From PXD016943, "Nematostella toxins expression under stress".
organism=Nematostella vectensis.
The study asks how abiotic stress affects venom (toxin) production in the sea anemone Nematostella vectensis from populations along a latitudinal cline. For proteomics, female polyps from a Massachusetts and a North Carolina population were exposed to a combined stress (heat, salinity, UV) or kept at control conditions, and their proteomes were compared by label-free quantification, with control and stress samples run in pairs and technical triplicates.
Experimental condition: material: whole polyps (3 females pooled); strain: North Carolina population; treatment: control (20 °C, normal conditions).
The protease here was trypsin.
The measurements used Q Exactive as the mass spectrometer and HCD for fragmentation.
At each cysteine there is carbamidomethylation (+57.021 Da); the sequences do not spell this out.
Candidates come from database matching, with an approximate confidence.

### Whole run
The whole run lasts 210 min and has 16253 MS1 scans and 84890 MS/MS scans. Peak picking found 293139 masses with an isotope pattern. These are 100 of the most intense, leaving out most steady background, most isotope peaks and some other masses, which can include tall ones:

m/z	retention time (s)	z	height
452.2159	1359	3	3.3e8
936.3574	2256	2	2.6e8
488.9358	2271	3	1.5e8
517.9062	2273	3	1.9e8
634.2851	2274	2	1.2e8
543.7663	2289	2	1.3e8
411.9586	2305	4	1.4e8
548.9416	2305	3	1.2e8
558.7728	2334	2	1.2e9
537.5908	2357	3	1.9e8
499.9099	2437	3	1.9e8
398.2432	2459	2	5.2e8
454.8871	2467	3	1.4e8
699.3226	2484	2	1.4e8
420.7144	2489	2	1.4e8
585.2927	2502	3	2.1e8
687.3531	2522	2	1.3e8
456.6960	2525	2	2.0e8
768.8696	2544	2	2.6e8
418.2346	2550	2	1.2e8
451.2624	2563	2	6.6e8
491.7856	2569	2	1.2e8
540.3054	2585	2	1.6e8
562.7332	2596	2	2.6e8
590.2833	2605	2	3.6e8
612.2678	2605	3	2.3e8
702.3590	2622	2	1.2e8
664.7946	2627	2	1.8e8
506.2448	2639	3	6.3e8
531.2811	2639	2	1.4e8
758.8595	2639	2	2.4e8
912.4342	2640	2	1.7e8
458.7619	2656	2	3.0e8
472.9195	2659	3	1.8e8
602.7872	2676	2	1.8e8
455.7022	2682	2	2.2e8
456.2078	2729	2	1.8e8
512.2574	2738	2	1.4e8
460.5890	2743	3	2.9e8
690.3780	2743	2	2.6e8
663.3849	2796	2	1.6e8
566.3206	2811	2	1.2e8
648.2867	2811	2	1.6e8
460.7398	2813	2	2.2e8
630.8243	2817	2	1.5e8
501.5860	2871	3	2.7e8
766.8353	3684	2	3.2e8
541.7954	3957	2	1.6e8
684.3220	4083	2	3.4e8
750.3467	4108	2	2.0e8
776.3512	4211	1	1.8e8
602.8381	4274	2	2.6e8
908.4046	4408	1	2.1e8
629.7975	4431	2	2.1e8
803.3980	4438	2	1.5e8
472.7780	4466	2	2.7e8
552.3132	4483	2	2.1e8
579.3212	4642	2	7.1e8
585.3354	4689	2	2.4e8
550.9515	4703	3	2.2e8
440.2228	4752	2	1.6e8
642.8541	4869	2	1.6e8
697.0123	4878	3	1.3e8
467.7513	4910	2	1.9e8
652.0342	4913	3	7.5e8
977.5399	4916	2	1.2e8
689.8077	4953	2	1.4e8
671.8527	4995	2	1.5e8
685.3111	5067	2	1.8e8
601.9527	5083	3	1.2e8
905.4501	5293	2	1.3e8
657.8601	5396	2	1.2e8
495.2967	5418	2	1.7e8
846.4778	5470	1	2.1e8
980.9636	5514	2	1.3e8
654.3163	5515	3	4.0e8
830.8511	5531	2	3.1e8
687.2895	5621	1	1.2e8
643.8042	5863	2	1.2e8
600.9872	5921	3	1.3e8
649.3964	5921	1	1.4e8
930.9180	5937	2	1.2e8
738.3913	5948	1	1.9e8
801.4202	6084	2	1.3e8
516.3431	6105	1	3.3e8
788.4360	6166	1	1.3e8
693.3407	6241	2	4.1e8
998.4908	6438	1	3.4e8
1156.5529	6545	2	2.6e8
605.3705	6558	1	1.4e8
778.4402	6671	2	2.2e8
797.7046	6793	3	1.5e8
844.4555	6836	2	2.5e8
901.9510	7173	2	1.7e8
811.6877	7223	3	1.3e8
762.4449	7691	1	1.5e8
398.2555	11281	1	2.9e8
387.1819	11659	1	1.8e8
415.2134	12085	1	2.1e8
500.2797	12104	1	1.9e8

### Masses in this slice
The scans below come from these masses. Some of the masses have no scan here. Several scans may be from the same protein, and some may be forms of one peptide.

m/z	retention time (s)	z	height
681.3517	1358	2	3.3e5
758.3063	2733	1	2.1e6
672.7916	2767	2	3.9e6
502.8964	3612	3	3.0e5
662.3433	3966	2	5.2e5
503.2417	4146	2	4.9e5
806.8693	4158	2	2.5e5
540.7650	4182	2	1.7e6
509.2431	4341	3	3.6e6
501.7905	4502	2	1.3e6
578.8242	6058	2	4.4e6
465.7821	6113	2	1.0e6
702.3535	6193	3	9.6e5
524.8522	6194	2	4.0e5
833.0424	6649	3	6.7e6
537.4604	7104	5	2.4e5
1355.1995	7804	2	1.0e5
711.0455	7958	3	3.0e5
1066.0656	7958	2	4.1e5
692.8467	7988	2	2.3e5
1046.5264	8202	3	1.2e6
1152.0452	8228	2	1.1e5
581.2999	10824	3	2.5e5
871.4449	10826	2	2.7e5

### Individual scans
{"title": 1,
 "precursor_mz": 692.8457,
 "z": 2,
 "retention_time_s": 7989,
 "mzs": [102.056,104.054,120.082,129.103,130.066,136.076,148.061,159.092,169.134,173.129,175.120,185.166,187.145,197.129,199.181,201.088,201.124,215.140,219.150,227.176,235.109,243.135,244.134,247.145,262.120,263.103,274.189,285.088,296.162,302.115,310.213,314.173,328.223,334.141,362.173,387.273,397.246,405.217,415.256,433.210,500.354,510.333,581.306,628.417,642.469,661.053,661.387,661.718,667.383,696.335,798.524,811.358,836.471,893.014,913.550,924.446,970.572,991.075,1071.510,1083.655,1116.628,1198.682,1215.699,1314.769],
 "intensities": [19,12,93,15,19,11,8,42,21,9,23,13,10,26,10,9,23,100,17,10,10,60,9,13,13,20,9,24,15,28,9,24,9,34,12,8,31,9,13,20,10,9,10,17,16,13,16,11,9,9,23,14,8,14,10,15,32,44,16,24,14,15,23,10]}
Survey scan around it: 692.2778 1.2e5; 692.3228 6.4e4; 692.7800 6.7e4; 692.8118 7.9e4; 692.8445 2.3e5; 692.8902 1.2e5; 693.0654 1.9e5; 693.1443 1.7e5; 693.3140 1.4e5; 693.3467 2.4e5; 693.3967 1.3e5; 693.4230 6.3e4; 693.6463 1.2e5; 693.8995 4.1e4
Sequences that fit: {"[Acetyl]-ASLFLDDGSVYR": "99%"}
Protein: Multifunctional protein CAD (NEMVEDRAFT_v1g189113, A7SF31)
Fragment annotation: 120.082 F immonium | 136.076 Y immonium | 175.120 y1 | 201.088 b2 | 296.162 b3-H2O | 314.173 b3 | 581.306 y5 | 696.335 y6 | 811.358 y7 | 924.446 y8 | 1071.510 y9

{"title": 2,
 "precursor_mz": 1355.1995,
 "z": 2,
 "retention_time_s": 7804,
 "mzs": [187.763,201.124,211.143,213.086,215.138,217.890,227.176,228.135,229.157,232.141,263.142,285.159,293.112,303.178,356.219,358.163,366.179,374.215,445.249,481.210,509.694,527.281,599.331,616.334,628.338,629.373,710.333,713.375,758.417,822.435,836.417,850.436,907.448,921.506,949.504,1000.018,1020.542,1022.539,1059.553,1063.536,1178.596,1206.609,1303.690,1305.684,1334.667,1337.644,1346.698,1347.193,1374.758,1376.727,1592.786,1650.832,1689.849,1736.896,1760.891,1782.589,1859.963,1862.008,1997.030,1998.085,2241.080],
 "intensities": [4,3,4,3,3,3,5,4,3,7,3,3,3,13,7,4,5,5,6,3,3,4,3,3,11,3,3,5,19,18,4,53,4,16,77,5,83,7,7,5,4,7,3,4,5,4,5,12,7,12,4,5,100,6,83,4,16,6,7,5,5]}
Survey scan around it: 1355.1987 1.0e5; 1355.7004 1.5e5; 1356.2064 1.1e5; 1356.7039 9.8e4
Sequences that fit: {"LLEIDEHVAPSEAVFSVDEALAAAGR": "99%"}
Protein: Multifunctional protein CAD (NEMVEDRAFT_v1g189113, A7SF31)
Fragment annotation: 227.176 b2 | 232.141 y2 | 303.178 y3 | 356.219 b3 | 358.163 internal EID | 366.179 internal EHV | 374.215 y4 | 445.249 y5 | 481.210 internal DEHV | 629.373 y7 | 713.375 b6 | 758.417 y8 | 822.435 a7 | 836.417 y17-H2O(2+) | 850.436 b7 | 921.506 a8 | 949.504 b8 | 1020.542 b9 | 1059.553 y11 | 1063.536 y21(2+) | 1206.609 y12 | 1305.684 y13 | 1346.698 prec-NH3(2+) | 1347.193 prec-NH3(2+) 13C | 1376.727 y14 | 1592.786 y16 | 1650.832 b15 | 1689.849 y17 | 1760.891 y18 | 1859.963 y19 | 1997.030 y20 | 2241.080 y22

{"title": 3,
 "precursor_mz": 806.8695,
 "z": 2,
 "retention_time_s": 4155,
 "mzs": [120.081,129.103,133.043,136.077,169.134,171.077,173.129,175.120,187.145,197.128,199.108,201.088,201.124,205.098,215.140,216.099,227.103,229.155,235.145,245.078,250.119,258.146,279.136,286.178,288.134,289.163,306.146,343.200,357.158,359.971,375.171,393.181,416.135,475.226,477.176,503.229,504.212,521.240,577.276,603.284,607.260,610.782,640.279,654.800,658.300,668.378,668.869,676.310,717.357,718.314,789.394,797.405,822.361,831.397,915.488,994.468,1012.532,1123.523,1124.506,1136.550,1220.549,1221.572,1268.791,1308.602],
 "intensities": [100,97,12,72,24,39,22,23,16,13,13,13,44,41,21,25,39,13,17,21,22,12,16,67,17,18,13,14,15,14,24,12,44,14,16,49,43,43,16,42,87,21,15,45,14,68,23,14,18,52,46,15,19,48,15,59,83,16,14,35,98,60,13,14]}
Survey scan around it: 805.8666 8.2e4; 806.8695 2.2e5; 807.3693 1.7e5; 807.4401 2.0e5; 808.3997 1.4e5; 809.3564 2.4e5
Sequences that fit: {"FGTSPEYIDNAENR": "99%"}
Protein: Multifunctional protein CAD (NEMVEDRAFT_v1g189113, A7SF31)
Fragment annotation: 120.081 F immonium | 136.077 Y immonium | 175.120 y1 | 205.098 b2 | 288.134 b3-H2O | 289.163 y2 | 306.146 b3 | 375.171 b4-H2O | 393.181 b4 | 603.284 y5 | 610.782 y10(2+) | 718.314 y6 | 831.397 y7 | 994.468 y8 | 1123.523 y9 | 1124.506 b10 | 1220.549 y10

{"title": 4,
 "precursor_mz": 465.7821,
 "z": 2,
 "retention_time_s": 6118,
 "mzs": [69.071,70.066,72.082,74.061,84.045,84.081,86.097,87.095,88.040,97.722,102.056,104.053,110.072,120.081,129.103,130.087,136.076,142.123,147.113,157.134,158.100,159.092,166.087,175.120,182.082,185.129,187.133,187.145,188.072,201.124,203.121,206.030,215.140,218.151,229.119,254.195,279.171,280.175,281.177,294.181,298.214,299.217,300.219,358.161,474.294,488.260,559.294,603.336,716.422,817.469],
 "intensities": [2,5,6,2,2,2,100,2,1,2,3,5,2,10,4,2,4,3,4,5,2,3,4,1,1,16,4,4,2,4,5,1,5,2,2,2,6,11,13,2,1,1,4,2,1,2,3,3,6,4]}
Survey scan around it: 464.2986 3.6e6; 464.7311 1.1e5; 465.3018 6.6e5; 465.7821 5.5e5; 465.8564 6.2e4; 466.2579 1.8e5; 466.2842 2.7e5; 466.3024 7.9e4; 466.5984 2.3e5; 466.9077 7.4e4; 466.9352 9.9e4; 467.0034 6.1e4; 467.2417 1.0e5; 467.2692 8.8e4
Sequences that fit: {"LTIEDLVK": "99%"}
Protein: Multifunctional protein CAD (NEMVEDRAFT_v1g189113, A7SF31)
Fragment annotation: 72.082 V immonium | 74.061 T immonium | 84.045 E-H2O immonium | 84.081 K-NH3 immonium | 86.097 L/I immonium | 88.040 D immonium | 102.056 E immonium | 129.103 y1-H2O | 130.087 y1-NH3 | 147.113 y1 | 187.145 a2 | 201.124 internal DL-CO | 215.140 b2 | 229.119 internal DL | 358.161 internal IED | 474.294 y4 | 603.336 y5 | 716.422 y6 | 817.469 y7

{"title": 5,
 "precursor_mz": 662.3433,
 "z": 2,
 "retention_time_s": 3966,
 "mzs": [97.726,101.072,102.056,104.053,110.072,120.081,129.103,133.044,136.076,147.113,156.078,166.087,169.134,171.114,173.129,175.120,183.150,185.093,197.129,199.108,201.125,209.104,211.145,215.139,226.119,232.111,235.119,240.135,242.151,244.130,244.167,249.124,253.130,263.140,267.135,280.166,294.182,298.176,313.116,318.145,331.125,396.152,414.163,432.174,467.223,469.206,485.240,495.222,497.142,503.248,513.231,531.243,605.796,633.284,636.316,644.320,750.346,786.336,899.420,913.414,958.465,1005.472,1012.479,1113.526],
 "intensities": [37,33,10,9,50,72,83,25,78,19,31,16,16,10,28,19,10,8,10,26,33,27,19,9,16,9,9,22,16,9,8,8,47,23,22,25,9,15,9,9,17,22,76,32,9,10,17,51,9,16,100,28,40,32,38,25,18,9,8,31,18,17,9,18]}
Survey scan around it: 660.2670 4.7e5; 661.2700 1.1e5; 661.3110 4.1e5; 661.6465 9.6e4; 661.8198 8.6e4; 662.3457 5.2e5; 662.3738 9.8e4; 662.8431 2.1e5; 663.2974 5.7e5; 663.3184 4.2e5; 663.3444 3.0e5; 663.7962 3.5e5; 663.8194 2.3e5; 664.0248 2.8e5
Sequences that fit: {"IPTVYNPQGTPH": "99%"}
Protein: Multifunctional protein CAD (NEMVEDRAFT_v1g189113, A7SF31)
Fragment annotation: 101.072 Q immonium | 110.072 H immonium | 136.076 Y immonium | 156.078 y1 | 183.150 a2 | 211.145 b2 | 235.119 y2-H2O | 253.130 y2 | 280.166 internal PTV-H2O | 294.182 b3-H2O | 298.176 internal PTV | 605.796 y11(2+) | 636.316 y6 | 750.346 y7 | 913.414 y8 | 1012.479 y9 | 1113.526 y10

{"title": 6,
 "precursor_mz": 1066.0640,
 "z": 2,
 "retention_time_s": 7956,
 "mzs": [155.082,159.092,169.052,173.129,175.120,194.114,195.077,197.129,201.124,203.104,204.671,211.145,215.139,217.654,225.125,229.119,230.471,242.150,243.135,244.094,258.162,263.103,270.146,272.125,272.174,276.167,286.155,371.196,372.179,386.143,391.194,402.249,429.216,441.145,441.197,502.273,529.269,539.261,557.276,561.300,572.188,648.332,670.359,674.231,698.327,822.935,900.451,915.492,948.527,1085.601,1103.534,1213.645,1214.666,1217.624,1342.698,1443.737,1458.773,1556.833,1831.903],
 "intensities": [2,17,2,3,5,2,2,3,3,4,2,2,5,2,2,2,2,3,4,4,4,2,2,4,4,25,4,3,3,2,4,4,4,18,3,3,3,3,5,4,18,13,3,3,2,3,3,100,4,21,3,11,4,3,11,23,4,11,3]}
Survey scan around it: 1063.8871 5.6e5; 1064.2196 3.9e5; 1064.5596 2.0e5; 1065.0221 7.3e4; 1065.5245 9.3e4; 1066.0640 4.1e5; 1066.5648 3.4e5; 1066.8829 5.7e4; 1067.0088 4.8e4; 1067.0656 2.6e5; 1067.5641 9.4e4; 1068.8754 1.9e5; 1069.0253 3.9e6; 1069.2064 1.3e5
Sequences that fit: {"SLSTWLTEQGIPGISGIDTR": "99%"}
Protein: Multifunctional protein CAD (NEMVEDRAFT_v1g189113, A7SF31)
Fragment annotation: 155.082 internal PG | 159.092 W immonium | 173.129 a2 | 175.120 y1 | 197.129 internal LT-H2O | 201.124 b2 | 211.145 internal IP | 215.139 internal LT | 229.119 internal ID | 270.146 b3-H2O | 276.167 y2 | 371.196 b4-H2O | 391.194 y3 | 557.276 b5-H2O | 561.300 y5 | 648.332 y6 | 670.359 b6-H2O | 900.451 b8-H2O | 915.492 y9 | 1085.601 y11 | 1103.534 b10 | 1213.645 y12 | 1342.698 y13 | 1443.737 y14 | 1556.833 y15

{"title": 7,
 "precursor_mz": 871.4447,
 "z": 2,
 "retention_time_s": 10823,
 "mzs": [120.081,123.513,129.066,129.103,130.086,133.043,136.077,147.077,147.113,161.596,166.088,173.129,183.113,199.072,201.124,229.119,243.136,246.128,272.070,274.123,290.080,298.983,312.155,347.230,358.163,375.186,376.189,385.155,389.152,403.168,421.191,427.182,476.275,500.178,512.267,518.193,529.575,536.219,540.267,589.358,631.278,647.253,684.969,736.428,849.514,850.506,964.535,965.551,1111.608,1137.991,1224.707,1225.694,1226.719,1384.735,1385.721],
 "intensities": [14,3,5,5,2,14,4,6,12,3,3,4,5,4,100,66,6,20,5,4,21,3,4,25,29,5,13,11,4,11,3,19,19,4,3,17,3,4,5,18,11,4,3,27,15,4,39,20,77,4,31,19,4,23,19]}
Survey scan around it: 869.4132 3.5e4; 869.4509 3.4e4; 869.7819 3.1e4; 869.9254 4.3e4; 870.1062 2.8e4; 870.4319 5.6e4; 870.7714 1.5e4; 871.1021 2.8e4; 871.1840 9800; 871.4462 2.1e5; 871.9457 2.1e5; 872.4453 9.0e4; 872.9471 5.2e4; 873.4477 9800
Sequences that fit: {"DLECLFDIFLETVK": "99%"}
Protein: Multifunctional protein CAD (NEMVEDRAFT_v1g189113, A7SF31)
Fragment annotation: 120.081 F immonium | 129.103 y1-H2O | 130.086 y1-NH3 | 133.043 C(cam) immonium | 147.113 y1 | 201.124 a2 | 229.119 b2 | 243.136 internal LE | 246.128 internal CL-CO | 272.070 internal EC-H2O | 274.123 internal CL | 290.080 internal EC | 347.230 y3 | 358.163 b3 | 376.189 internal LFD | 385.155 internal LEC-H2O | 403.168 internal LEC | 421.191 internal CLF | 476.275 y4 | 500.178 b4-H2O | 518.193 b4 | 536.219 internal CLFD | 589.358 y5 | 631.278 b5 | 736.428 y6 | 849.514 y7 | 964.535 y8 | 1111.608 y9 | 1384.735 y11

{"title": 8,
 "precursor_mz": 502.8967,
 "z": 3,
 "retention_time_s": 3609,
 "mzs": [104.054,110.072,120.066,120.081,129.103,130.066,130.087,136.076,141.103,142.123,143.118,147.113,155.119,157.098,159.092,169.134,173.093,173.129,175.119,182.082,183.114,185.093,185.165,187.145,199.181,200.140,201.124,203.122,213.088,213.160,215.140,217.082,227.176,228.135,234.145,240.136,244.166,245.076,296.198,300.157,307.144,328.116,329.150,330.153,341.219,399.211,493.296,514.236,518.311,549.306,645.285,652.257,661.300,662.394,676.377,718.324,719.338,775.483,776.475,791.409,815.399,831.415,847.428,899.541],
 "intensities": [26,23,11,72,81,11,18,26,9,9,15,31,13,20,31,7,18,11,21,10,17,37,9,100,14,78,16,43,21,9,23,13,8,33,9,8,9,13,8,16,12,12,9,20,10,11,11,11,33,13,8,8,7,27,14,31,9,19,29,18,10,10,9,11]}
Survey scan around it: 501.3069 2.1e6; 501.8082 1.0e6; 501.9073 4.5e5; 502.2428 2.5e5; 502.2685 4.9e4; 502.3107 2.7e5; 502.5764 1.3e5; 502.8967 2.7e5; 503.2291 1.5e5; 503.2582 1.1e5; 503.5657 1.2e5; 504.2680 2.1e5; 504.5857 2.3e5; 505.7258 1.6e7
Sequences that fit: {"MVDESNLGFDSHR": "99%"}
Protein: Multifunctional protein CAD (NEMVEDRAFT_v1g189113, A7SF31)
Fragment annotation: 104.054 M immonium | 110.072 H immonium | 120.081 F immonium | 175.119 y1 | 203.122 a2 | 399.211 y3 | 514.236 y4 | 661.300 y5 | 718.324 y6 | 831.415 y7

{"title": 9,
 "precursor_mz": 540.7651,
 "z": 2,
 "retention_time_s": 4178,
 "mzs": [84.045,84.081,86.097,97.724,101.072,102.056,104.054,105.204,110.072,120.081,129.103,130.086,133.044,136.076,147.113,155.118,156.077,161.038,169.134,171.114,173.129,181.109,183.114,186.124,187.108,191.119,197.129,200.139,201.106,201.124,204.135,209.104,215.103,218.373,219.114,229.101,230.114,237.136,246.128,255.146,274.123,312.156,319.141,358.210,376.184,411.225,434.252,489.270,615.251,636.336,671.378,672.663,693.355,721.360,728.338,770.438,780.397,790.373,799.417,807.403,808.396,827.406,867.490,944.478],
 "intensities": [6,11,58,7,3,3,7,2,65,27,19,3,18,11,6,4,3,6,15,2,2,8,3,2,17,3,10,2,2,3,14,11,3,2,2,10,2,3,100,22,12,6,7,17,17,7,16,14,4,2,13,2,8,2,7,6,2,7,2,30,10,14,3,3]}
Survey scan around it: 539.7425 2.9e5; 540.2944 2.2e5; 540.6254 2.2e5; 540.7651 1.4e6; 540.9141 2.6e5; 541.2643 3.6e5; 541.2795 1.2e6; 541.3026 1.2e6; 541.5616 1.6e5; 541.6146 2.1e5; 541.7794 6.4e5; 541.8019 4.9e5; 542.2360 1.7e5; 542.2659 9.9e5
Sequences that fit: {"CINGFLGDGK": "99%"}
Protein: EGF-like domain-containing protein (NEMVEDRAFT_v1g80370, A7RGE4)
Fragment annotation: 84.081 K-NH3 immonium | 86.097 L/I immonium | 120.081 F immonium | 129.103 y1-H2O | 130.086 y1-NH3 | 133.044 a1 | 147.113 y1 | 171.114 internal LG | 186.124 y2-H2O | 187.108 y2-NH3 | 204.135 y2 | 246.128 a2 | 274.123 b2 | 319.141 internal NGF | 376.184 y4 | 489.270 y5 | 636.336 y6 | 693.355 y7 | 790.373 y8-NH3 | 807.403 y8

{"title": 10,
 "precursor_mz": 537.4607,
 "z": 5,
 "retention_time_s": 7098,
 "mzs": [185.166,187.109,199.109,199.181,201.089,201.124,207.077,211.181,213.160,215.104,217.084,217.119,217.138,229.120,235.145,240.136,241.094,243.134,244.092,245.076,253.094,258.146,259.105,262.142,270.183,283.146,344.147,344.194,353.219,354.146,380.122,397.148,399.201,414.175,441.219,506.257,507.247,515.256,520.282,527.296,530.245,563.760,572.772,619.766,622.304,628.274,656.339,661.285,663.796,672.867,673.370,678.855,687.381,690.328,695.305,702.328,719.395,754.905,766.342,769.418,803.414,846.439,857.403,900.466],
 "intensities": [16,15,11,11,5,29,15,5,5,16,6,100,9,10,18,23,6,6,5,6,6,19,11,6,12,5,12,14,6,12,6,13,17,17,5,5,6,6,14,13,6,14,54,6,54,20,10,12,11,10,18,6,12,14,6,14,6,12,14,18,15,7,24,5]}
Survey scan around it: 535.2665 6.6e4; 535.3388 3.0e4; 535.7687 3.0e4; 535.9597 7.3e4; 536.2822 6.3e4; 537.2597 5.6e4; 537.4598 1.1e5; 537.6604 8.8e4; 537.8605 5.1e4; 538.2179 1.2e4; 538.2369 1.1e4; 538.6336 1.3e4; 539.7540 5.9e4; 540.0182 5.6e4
Sequences that fit: {"AGGNNFLDHEAEAIVDEMLEKHDK at M+1": "99%"}
Protein: EF-hand domain-containing protein (NEMVEDRAFT_v1g245530, A7SIS2)
Fragment annotation: 262.142 y2 | 344.147 internal VDE | 397.148 b5-NH3 | 399.201 y3 | 414.175 b5 | 506.257 y8-H2O(2+) | 515.256 y8(2+) | 527.296 y4 | 563.760 b11(2+) | 572.772 y9(2+) | 619.766 b12-NH3(2+) | 622.304 y10(2+) | 628.274 b12(2+) | 656.339 y5 | 663.796 b13(2+) | 678.855 y11(2+) | 769.418 y6 | 900.466 y7

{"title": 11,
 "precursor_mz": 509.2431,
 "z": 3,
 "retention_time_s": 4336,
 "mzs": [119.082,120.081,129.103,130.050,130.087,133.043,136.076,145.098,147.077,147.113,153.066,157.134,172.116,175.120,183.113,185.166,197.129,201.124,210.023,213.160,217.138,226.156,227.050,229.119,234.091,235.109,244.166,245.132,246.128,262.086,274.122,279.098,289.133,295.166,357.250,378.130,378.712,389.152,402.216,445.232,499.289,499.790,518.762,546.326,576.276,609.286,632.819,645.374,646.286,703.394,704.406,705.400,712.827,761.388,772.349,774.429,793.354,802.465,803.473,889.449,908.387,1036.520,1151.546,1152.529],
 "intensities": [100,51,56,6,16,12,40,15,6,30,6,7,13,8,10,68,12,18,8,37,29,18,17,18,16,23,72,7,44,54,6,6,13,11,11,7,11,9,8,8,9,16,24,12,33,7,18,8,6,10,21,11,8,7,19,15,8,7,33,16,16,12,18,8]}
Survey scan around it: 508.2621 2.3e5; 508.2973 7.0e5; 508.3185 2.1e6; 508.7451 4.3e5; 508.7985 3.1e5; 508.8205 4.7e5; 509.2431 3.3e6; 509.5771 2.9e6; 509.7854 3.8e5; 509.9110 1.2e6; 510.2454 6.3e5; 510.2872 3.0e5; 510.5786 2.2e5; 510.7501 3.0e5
Sequences that fit: {"TCIDFDECKLPK": "99%"}
Protein: EGF-like domain-containing protein (NEMVEDRAFT_v1g80370, A7RGE4)
Fragment annotation: 120.081 F immonium | 129.103 y1-H2O | 130.087 y1-NH3 | 133.043 C(cam) immonium | 147.113 y1 | 226.156 y2-H2O | 234.091 a2 | 244.166 y2 | 262.086 b2 | 357.250 y3 | 378.130 internal DFD | 378.712 y6-H2O(2+) | 389.152 internal CID | 402.216 internal CKL | 445.232 y7(2+) | 518.762 y8(2+) | 576.276 y9(2+) | 632.819 y10(2+) | 645.374 y5 | 712.827 y11(2+) | 774.429 y6 | 889.449 y7 | 1036.520 y8 | 1151.546 y9

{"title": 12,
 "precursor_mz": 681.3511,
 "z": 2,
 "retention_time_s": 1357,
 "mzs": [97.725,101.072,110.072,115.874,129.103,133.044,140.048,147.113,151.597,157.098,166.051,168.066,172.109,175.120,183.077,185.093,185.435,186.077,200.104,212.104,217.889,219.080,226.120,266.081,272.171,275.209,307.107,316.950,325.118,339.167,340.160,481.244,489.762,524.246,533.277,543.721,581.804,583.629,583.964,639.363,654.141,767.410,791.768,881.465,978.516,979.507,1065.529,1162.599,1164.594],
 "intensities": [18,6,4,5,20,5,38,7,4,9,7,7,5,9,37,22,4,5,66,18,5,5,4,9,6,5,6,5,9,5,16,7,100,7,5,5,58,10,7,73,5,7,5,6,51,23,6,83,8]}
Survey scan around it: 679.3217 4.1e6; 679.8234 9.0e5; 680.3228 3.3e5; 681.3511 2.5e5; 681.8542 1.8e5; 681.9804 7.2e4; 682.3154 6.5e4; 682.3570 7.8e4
Sequences that fit: {"AQPSPNQPAQAPR": "90%"}
Protein: Uncharacterized protein (NEMVEDRAFT_v1g198950, A7RLQ4)
Fragment annotation: 101.072 Q immonium | 157.098 internal PS-CO | 172.109 a2 | 175.120 y1 | 183.077 b2-NH3 | 185.093 internal PS | 200.104 b2 | 212.104 internal PN | 226.120 internal QP | 272.171 y2 | 340.160 internal PNQ | 481.244 b5 | 489.762 y9(2+) | 524.246 internal PSPNQ | 533.277 y10(2+) | 581.804 y11(2+) | 639.363 y6 | 767.410 y7 | 881.465 y8 | 978.516 y9 | 1162.599 y11

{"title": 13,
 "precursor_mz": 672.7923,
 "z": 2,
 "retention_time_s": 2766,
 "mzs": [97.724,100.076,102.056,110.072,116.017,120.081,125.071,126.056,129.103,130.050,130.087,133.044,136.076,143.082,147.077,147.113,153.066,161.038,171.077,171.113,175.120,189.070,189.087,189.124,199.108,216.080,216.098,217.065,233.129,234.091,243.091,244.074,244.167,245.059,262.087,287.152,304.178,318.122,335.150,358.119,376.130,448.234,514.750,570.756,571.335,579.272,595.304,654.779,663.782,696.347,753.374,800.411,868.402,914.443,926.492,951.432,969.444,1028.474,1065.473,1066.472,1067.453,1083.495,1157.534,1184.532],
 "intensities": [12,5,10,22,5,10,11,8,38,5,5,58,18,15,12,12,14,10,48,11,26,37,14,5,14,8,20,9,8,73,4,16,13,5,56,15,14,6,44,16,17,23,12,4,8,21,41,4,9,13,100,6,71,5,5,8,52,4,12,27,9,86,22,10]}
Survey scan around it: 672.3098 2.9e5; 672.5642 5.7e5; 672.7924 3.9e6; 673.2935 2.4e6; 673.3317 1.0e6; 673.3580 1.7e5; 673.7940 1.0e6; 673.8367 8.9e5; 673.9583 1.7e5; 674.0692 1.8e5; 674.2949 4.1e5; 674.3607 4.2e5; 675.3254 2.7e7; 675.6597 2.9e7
Sequences that fit: {"CTNTDGTFICR": "99%"}
Protein: EGF-like domain-containing protein (NEMVEDRAFT_v1g80370, A7RGE4)
Fragment annotation: 120.081 F immonium | 133.044 a1 | 175.120 y1 | 216.098 internal TN | 234.091 a2 | 244.074 b2-H2O | 262.087 b2 | 318.122 y2-NH3 | 335.150 y2 | 358.119 b3-H2O | 376.130 b3 | 448.234 y3 | 595.304 y4 | 663.782 prec-H2O(2+) | 696.347 y5 | 753.374 y6 | 868.402 y7 | 951.432 y8-H2O | 969.444 y8 | 1065.473 y9-H2O | 1066.472 y9-NH3 | 1083.495 y9 | 1184.532 y10

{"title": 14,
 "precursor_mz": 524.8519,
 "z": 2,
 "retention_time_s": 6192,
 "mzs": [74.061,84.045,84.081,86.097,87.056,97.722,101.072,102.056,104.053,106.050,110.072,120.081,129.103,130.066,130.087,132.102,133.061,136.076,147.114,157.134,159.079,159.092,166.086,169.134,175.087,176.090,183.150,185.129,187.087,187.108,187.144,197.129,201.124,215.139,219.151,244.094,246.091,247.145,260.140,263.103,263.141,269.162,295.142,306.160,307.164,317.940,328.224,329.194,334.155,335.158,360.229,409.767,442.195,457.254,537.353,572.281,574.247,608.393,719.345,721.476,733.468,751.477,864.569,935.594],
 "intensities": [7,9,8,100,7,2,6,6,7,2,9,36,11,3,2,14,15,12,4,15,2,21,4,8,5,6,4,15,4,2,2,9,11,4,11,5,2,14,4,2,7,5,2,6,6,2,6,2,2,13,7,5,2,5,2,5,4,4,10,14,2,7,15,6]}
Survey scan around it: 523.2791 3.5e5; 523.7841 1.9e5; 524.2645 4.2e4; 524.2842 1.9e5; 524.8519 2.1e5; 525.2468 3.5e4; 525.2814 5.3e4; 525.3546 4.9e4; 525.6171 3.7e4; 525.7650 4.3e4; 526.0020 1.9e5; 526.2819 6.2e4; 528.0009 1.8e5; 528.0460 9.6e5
Sequences that fit: {"LALGRPLPVL": "99%"}
Protein: Multifunctional protein CAD (NEMVEDRAFT_v1g189113, A7SF31)
Fragment annotation: 86.097 L/I immonium | 132.102 y1 | 157.134 a2 | 185.129 b2 | 328.224 y3 | 409.767 b8(2+) | 608.393 b6 | 721.476 b7 | 864.569 y8

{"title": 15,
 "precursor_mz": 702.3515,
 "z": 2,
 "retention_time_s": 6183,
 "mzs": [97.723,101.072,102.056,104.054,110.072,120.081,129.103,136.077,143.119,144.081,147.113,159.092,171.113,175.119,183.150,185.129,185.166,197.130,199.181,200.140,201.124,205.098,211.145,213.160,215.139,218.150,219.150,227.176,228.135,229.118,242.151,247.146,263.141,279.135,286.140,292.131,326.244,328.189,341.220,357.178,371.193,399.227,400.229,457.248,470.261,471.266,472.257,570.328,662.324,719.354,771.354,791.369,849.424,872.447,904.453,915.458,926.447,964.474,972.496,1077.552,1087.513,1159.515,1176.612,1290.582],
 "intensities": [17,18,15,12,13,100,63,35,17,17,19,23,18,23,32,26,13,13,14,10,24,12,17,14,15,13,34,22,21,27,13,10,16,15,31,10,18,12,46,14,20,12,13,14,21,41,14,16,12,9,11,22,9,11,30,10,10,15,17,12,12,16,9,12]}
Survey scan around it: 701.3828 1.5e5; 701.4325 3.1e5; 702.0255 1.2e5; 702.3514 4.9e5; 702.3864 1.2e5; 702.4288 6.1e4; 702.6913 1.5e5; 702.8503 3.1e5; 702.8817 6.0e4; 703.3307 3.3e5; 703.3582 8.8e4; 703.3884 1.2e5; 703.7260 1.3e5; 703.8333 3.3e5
Sequences that fit: {"IGDDVIEWSVDR": "90%"}
Protein: Uncharacterized protein (NEMVEDRAFT_v1g198950, A7RLQ4)
Fragment annotation: 102.056 E immonium | 143.119 a2 | 159.092 W immonium | 171.113 b2 | 175.119 y1 | 286.140 b3 | 662.324 y5 | 791.369 y6 | 904.453 y7

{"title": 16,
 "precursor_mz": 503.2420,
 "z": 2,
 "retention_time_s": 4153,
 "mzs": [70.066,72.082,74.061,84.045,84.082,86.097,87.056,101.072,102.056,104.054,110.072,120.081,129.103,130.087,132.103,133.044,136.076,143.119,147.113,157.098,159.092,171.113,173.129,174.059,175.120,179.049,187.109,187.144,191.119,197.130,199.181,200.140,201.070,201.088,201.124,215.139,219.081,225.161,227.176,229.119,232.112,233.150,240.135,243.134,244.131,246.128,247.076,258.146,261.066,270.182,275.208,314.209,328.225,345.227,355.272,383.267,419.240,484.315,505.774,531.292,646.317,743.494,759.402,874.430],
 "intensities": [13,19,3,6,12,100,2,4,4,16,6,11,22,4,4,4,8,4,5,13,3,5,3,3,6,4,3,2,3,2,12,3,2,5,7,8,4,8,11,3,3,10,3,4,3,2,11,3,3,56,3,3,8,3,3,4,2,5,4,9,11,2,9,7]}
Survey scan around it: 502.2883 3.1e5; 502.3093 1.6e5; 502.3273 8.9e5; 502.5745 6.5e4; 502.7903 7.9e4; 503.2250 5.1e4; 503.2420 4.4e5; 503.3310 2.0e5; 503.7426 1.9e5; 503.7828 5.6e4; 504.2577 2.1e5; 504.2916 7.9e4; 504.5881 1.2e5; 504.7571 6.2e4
Sequences that fit: {"MDLDGEGLR": "99%"}
Protein: EF-hand domain-containing protein (NEMVEDRAFT_v1g245530, A7SIS2)
Fragment annotation: 84.045 E-H2O immonium | 86.097 L/I immonium | 102.056 E immonium | 104.054 M immonium | 175.120 y1 | 219.081 a2 | 247.076 b2 | 345.227 y3 | 531.292 y5 | 646.317 y6 | 759.402 y7 | 874.430 y8

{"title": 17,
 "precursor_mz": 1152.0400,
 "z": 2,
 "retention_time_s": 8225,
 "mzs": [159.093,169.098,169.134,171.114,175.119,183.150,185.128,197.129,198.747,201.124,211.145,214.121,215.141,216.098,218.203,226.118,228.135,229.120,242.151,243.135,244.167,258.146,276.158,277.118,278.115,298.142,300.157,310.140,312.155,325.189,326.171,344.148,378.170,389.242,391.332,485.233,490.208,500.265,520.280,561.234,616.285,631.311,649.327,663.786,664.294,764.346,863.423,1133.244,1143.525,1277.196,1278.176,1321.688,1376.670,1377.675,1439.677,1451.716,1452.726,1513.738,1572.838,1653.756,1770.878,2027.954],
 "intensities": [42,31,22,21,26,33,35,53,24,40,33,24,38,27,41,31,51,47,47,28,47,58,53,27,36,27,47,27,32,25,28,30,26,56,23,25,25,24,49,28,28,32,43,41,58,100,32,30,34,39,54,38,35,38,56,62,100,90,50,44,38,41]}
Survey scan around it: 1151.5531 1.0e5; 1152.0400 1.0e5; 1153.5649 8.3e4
Sequences that fit: {"AGGNNFLDHEAEAIVDEMLEK at M+1": "75%", "AGGN[Deamidated]NFLDHEAEAIVDEMLEK": "10%", "AGGNN[Deamidated]FLDHEAEAIVDEMLEK": "10%"}
Protein: EF-hand domain-containing protein (NEMVEDRAFT_v1g245530, A7SIS2)
Fragment annotation, taking the likeliest candidate: 258.146 y2-H2O | 276.158 y2 | 344.148 internal VDE | 389.242 y3 | 520.280 y4 | 561.234 b6 | 631.311 y5-H2O | 649.327 y5 | 663.786 b13(2+) | 764.346 y6 | 863.423 y7 | 1376.670 y12 | 1377.675 y12 13C | 1439.677 b14 | 1513.738 y13 | 1653.756 b16

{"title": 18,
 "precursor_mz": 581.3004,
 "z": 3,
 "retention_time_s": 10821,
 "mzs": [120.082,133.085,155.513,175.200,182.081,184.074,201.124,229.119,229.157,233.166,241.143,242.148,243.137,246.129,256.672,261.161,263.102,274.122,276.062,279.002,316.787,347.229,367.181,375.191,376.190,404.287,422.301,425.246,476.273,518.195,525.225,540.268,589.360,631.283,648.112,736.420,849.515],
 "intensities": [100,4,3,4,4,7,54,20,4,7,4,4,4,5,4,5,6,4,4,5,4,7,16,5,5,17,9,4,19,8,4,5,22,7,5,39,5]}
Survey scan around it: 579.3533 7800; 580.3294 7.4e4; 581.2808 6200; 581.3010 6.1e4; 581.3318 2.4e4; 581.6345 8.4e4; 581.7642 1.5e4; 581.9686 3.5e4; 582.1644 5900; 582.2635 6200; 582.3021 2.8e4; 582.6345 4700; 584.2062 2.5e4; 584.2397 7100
The same neutral mass as scan 7, at another charge and at about the same time. The peaks in common include scan 7's b2, b4, b5, y3, y4, y5, y6 and y7.
Sequences that fit: {"DLECLFDIFLETVK": "99%"}
Protein: Multifunctional protein CAD (NEMVEDRAFT_v1g189113, A7SF31)
Fragment annotation: 120.082 F immonium | 201.124 a2 | 229.119 b2 | 229.157 y2-NH3 | 233.166 internal LF-CO | 243.137 internal LE | 246.129 internal CL-CO | 261.161 internal LF | 263.102 internal FD | 274.122 internal CL | 347.229 y3 | 376.190 internal LFD | 476.273 y4 | 518.195 b4 | 589.360 y5 | 631.283 b5 | 736.420 y6 | 849.515 y7

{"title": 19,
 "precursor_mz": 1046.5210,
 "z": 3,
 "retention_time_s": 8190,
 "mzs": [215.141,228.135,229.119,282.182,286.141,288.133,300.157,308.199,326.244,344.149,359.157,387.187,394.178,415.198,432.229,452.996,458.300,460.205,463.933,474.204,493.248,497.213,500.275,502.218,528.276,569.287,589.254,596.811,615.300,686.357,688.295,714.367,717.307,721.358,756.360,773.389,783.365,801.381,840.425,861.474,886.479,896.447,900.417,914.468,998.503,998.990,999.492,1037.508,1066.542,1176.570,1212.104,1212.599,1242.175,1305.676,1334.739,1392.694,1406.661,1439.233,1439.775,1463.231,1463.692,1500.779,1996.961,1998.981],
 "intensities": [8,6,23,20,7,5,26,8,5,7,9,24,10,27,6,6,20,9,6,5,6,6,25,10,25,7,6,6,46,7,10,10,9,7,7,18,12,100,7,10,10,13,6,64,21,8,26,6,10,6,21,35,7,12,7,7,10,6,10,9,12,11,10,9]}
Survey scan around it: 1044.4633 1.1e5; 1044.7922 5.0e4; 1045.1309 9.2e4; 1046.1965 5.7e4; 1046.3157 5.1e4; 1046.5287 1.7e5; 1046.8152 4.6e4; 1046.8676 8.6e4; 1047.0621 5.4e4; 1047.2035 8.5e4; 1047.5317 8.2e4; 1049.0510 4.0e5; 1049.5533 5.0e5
Sequences that fit: {"IVIDGTDPETVPFHDPNLEN[Deamidated]LVDIVSCK": "20%", "IVIDGTDPETVPFHDPN[Deamidated]LENLVDIVSCK": "15%"}
Protein: Multifunctional protein CAD (NEMVEDRAFT_v1g189113, A7SF31), if the peptide is right
Fragment annotation, taking the likeliest candidate: 326.244 b3 | 394.178 y3 | 493.248 y4 | 714.367 b7 | 721.358 y6 | 999.492 y17(2+) | 1212.599 y21(2+) | 1406.661 y25(2+)

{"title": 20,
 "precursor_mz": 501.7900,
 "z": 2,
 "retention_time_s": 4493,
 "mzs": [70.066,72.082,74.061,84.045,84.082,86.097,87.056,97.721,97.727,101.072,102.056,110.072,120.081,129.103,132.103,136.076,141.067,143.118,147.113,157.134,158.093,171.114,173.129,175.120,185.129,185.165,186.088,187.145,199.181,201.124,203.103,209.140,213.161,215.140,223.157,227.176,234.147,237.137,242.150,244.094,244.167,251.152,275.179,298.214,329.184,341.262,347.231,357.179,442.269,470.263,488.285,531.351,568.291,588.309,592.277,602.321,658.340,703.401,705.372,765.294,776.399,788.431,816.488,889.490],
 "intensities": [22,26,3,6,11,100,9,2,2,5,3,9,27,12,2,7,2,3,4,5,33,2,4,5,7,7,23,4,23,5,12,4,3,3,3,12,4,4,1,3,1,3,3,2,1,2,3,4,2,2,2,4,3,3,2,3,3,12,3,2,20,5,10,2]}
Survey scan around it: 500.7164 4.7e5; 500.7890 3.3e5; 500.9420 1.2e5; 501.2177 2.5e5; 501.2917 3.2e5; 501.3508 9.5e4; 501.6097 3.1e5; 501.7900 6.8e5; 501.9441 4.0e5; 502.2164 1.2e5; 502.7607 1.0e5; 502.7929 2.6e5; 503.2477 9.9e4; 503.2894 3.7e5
Sequences that fit: {"IIALDCGIK": "65%"}
Protein: Multifunctional protein CAD (NEMVEDRAFT_v1g189113, A7SF31), if the peptide is right
Fragment annotation: 84.082 K-NH3 immonium | 86.097 L/I immonium | 129.103 y1-H2O | 147.113 y1 | 199.181 a2 | 227.176 b2 | 298.214 b3 | 592.277 y5 | 776.399 y7 | 889.490 y8

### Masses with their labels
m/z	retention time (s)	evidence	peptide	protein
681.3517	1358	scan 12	AQPSPNQPAQAPR	Uncharacterized protein (A7RLQ4)
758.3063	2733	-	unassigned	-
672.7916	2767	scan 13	CTNTDGTFICR	EGF-like domain-containing protein (A7RGE4)
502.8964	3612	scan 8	MVDESNLGFDSHR	Multifunctional protein CAD (A7SF31)
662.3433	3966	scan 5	IPTVYNPQGTPH	Multifunctional protein CAD (A7SF31)
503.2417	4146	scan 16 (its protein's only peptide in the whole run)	MDLDGEGLR	EF-hand domain-containing protein (A7SIS2) (rests on one peptide)
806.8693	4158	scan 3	FGTSPEYIDNAENR	Multifunctional protein CAD (A7SF31)
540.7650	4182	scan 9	CINGFLGDGK	EGF-like domain-containing protein (A7RGE4)
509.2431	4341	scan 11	TCIDFDECKLPK	EGF-like domain-containing protein (A7RGE4)
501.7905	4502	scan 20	IIALDCGIK (uncertain)	Multifunctional protein CAD (A7SF31), if the peptide is right
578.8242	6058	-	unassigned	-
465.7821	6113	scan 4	LTIEDLVK	Multifunctional protein CAD (A7SF31)
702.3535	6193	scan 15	IGDDVIEWSVDR	Uncharacterized protein (A7RLQ4)
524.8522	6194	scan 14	LALGRPLPVL	Multifunctional protein CAD (A7SF31)
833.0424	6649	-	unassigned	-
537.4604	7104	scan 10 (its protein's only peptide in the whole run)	AGGNNFLDHEAEAIVDEMLEKHDK at M+1	EF-hand domain-containing protein (A7SIS2) (rests on one peptide)
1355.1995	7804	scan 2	LLEIDEHVAPSEAVFSVDEALAAAGR	Multifunctional protein CAD (A7SF31)
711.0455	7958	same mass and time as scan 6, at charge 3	SLSTWLTEQGIPGISGIDTR	Multifunctional protein CAD (A7SF31)
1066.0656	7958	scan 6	SLSTWLTEQGIPGISGIDTR	Multifunctional protein CAD (A7SF31)
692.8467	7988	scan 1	[Acetyl]-ASLFLDDGSVYR	Multifunctional protein CAD (A7SF31)
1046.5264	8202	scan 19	IVIDGTDPETVPFHDPNLEN[Deamidated]LVDIVSCK (only a guess)	Multifunctional protein CAD (A7SF31), if the peptide is right
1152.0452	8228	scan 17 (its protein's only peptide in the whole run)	AGGNNFLDHEAEAIVDEMLEK at M+1 (uncertain)	EF-hand domain-containing protein (A7SIS2) (rests on one peptide)
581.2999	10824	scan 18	DLECLFDIFLETVK	Multifunctional protein CAD (A7SF31)
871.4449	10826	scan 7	DLECLFDIFLETVK	Multifunctional protein CAD (A7SF31)

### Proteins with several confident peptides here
- Scans 1, 2, 3, 4, 5, 6, 7, 8, 14 and 18: 9 peptides of Multifunctional protein CAD (NEMVEDRAFT_v1g189113, A7SF31). These scans cover residues 2-13, 103-122, 166-177, 349-362, 523-548, 710-719, 784-796, 1039-1052 and 1732-1739 of its 2213 residues. Scans 19 and 20 may belong here too.
- Scans 9, 11 and 13: 3 peptides of EGF-like domain-containing protein (NEMVEDRAFT_v1g80370, A7RGE4). These scans cover residues 433-443, 454-465 and 610-619 of its 662 residues.
- Scans 10, 16 and 17: 3 peptides of EF-hand domain-containing protein (NEMVEDRAFT_v1g245530, A7SIS2). These scans cover residues 61-69 and 137-160 of its 208 residues.
- Scans 12 and 15: 2 peptides of Uncharacterized protein (NEMVEDRAFT_v1g198950, A7RLQ4). These scans cover residues 4-15 and 394-406 of its 638 residues.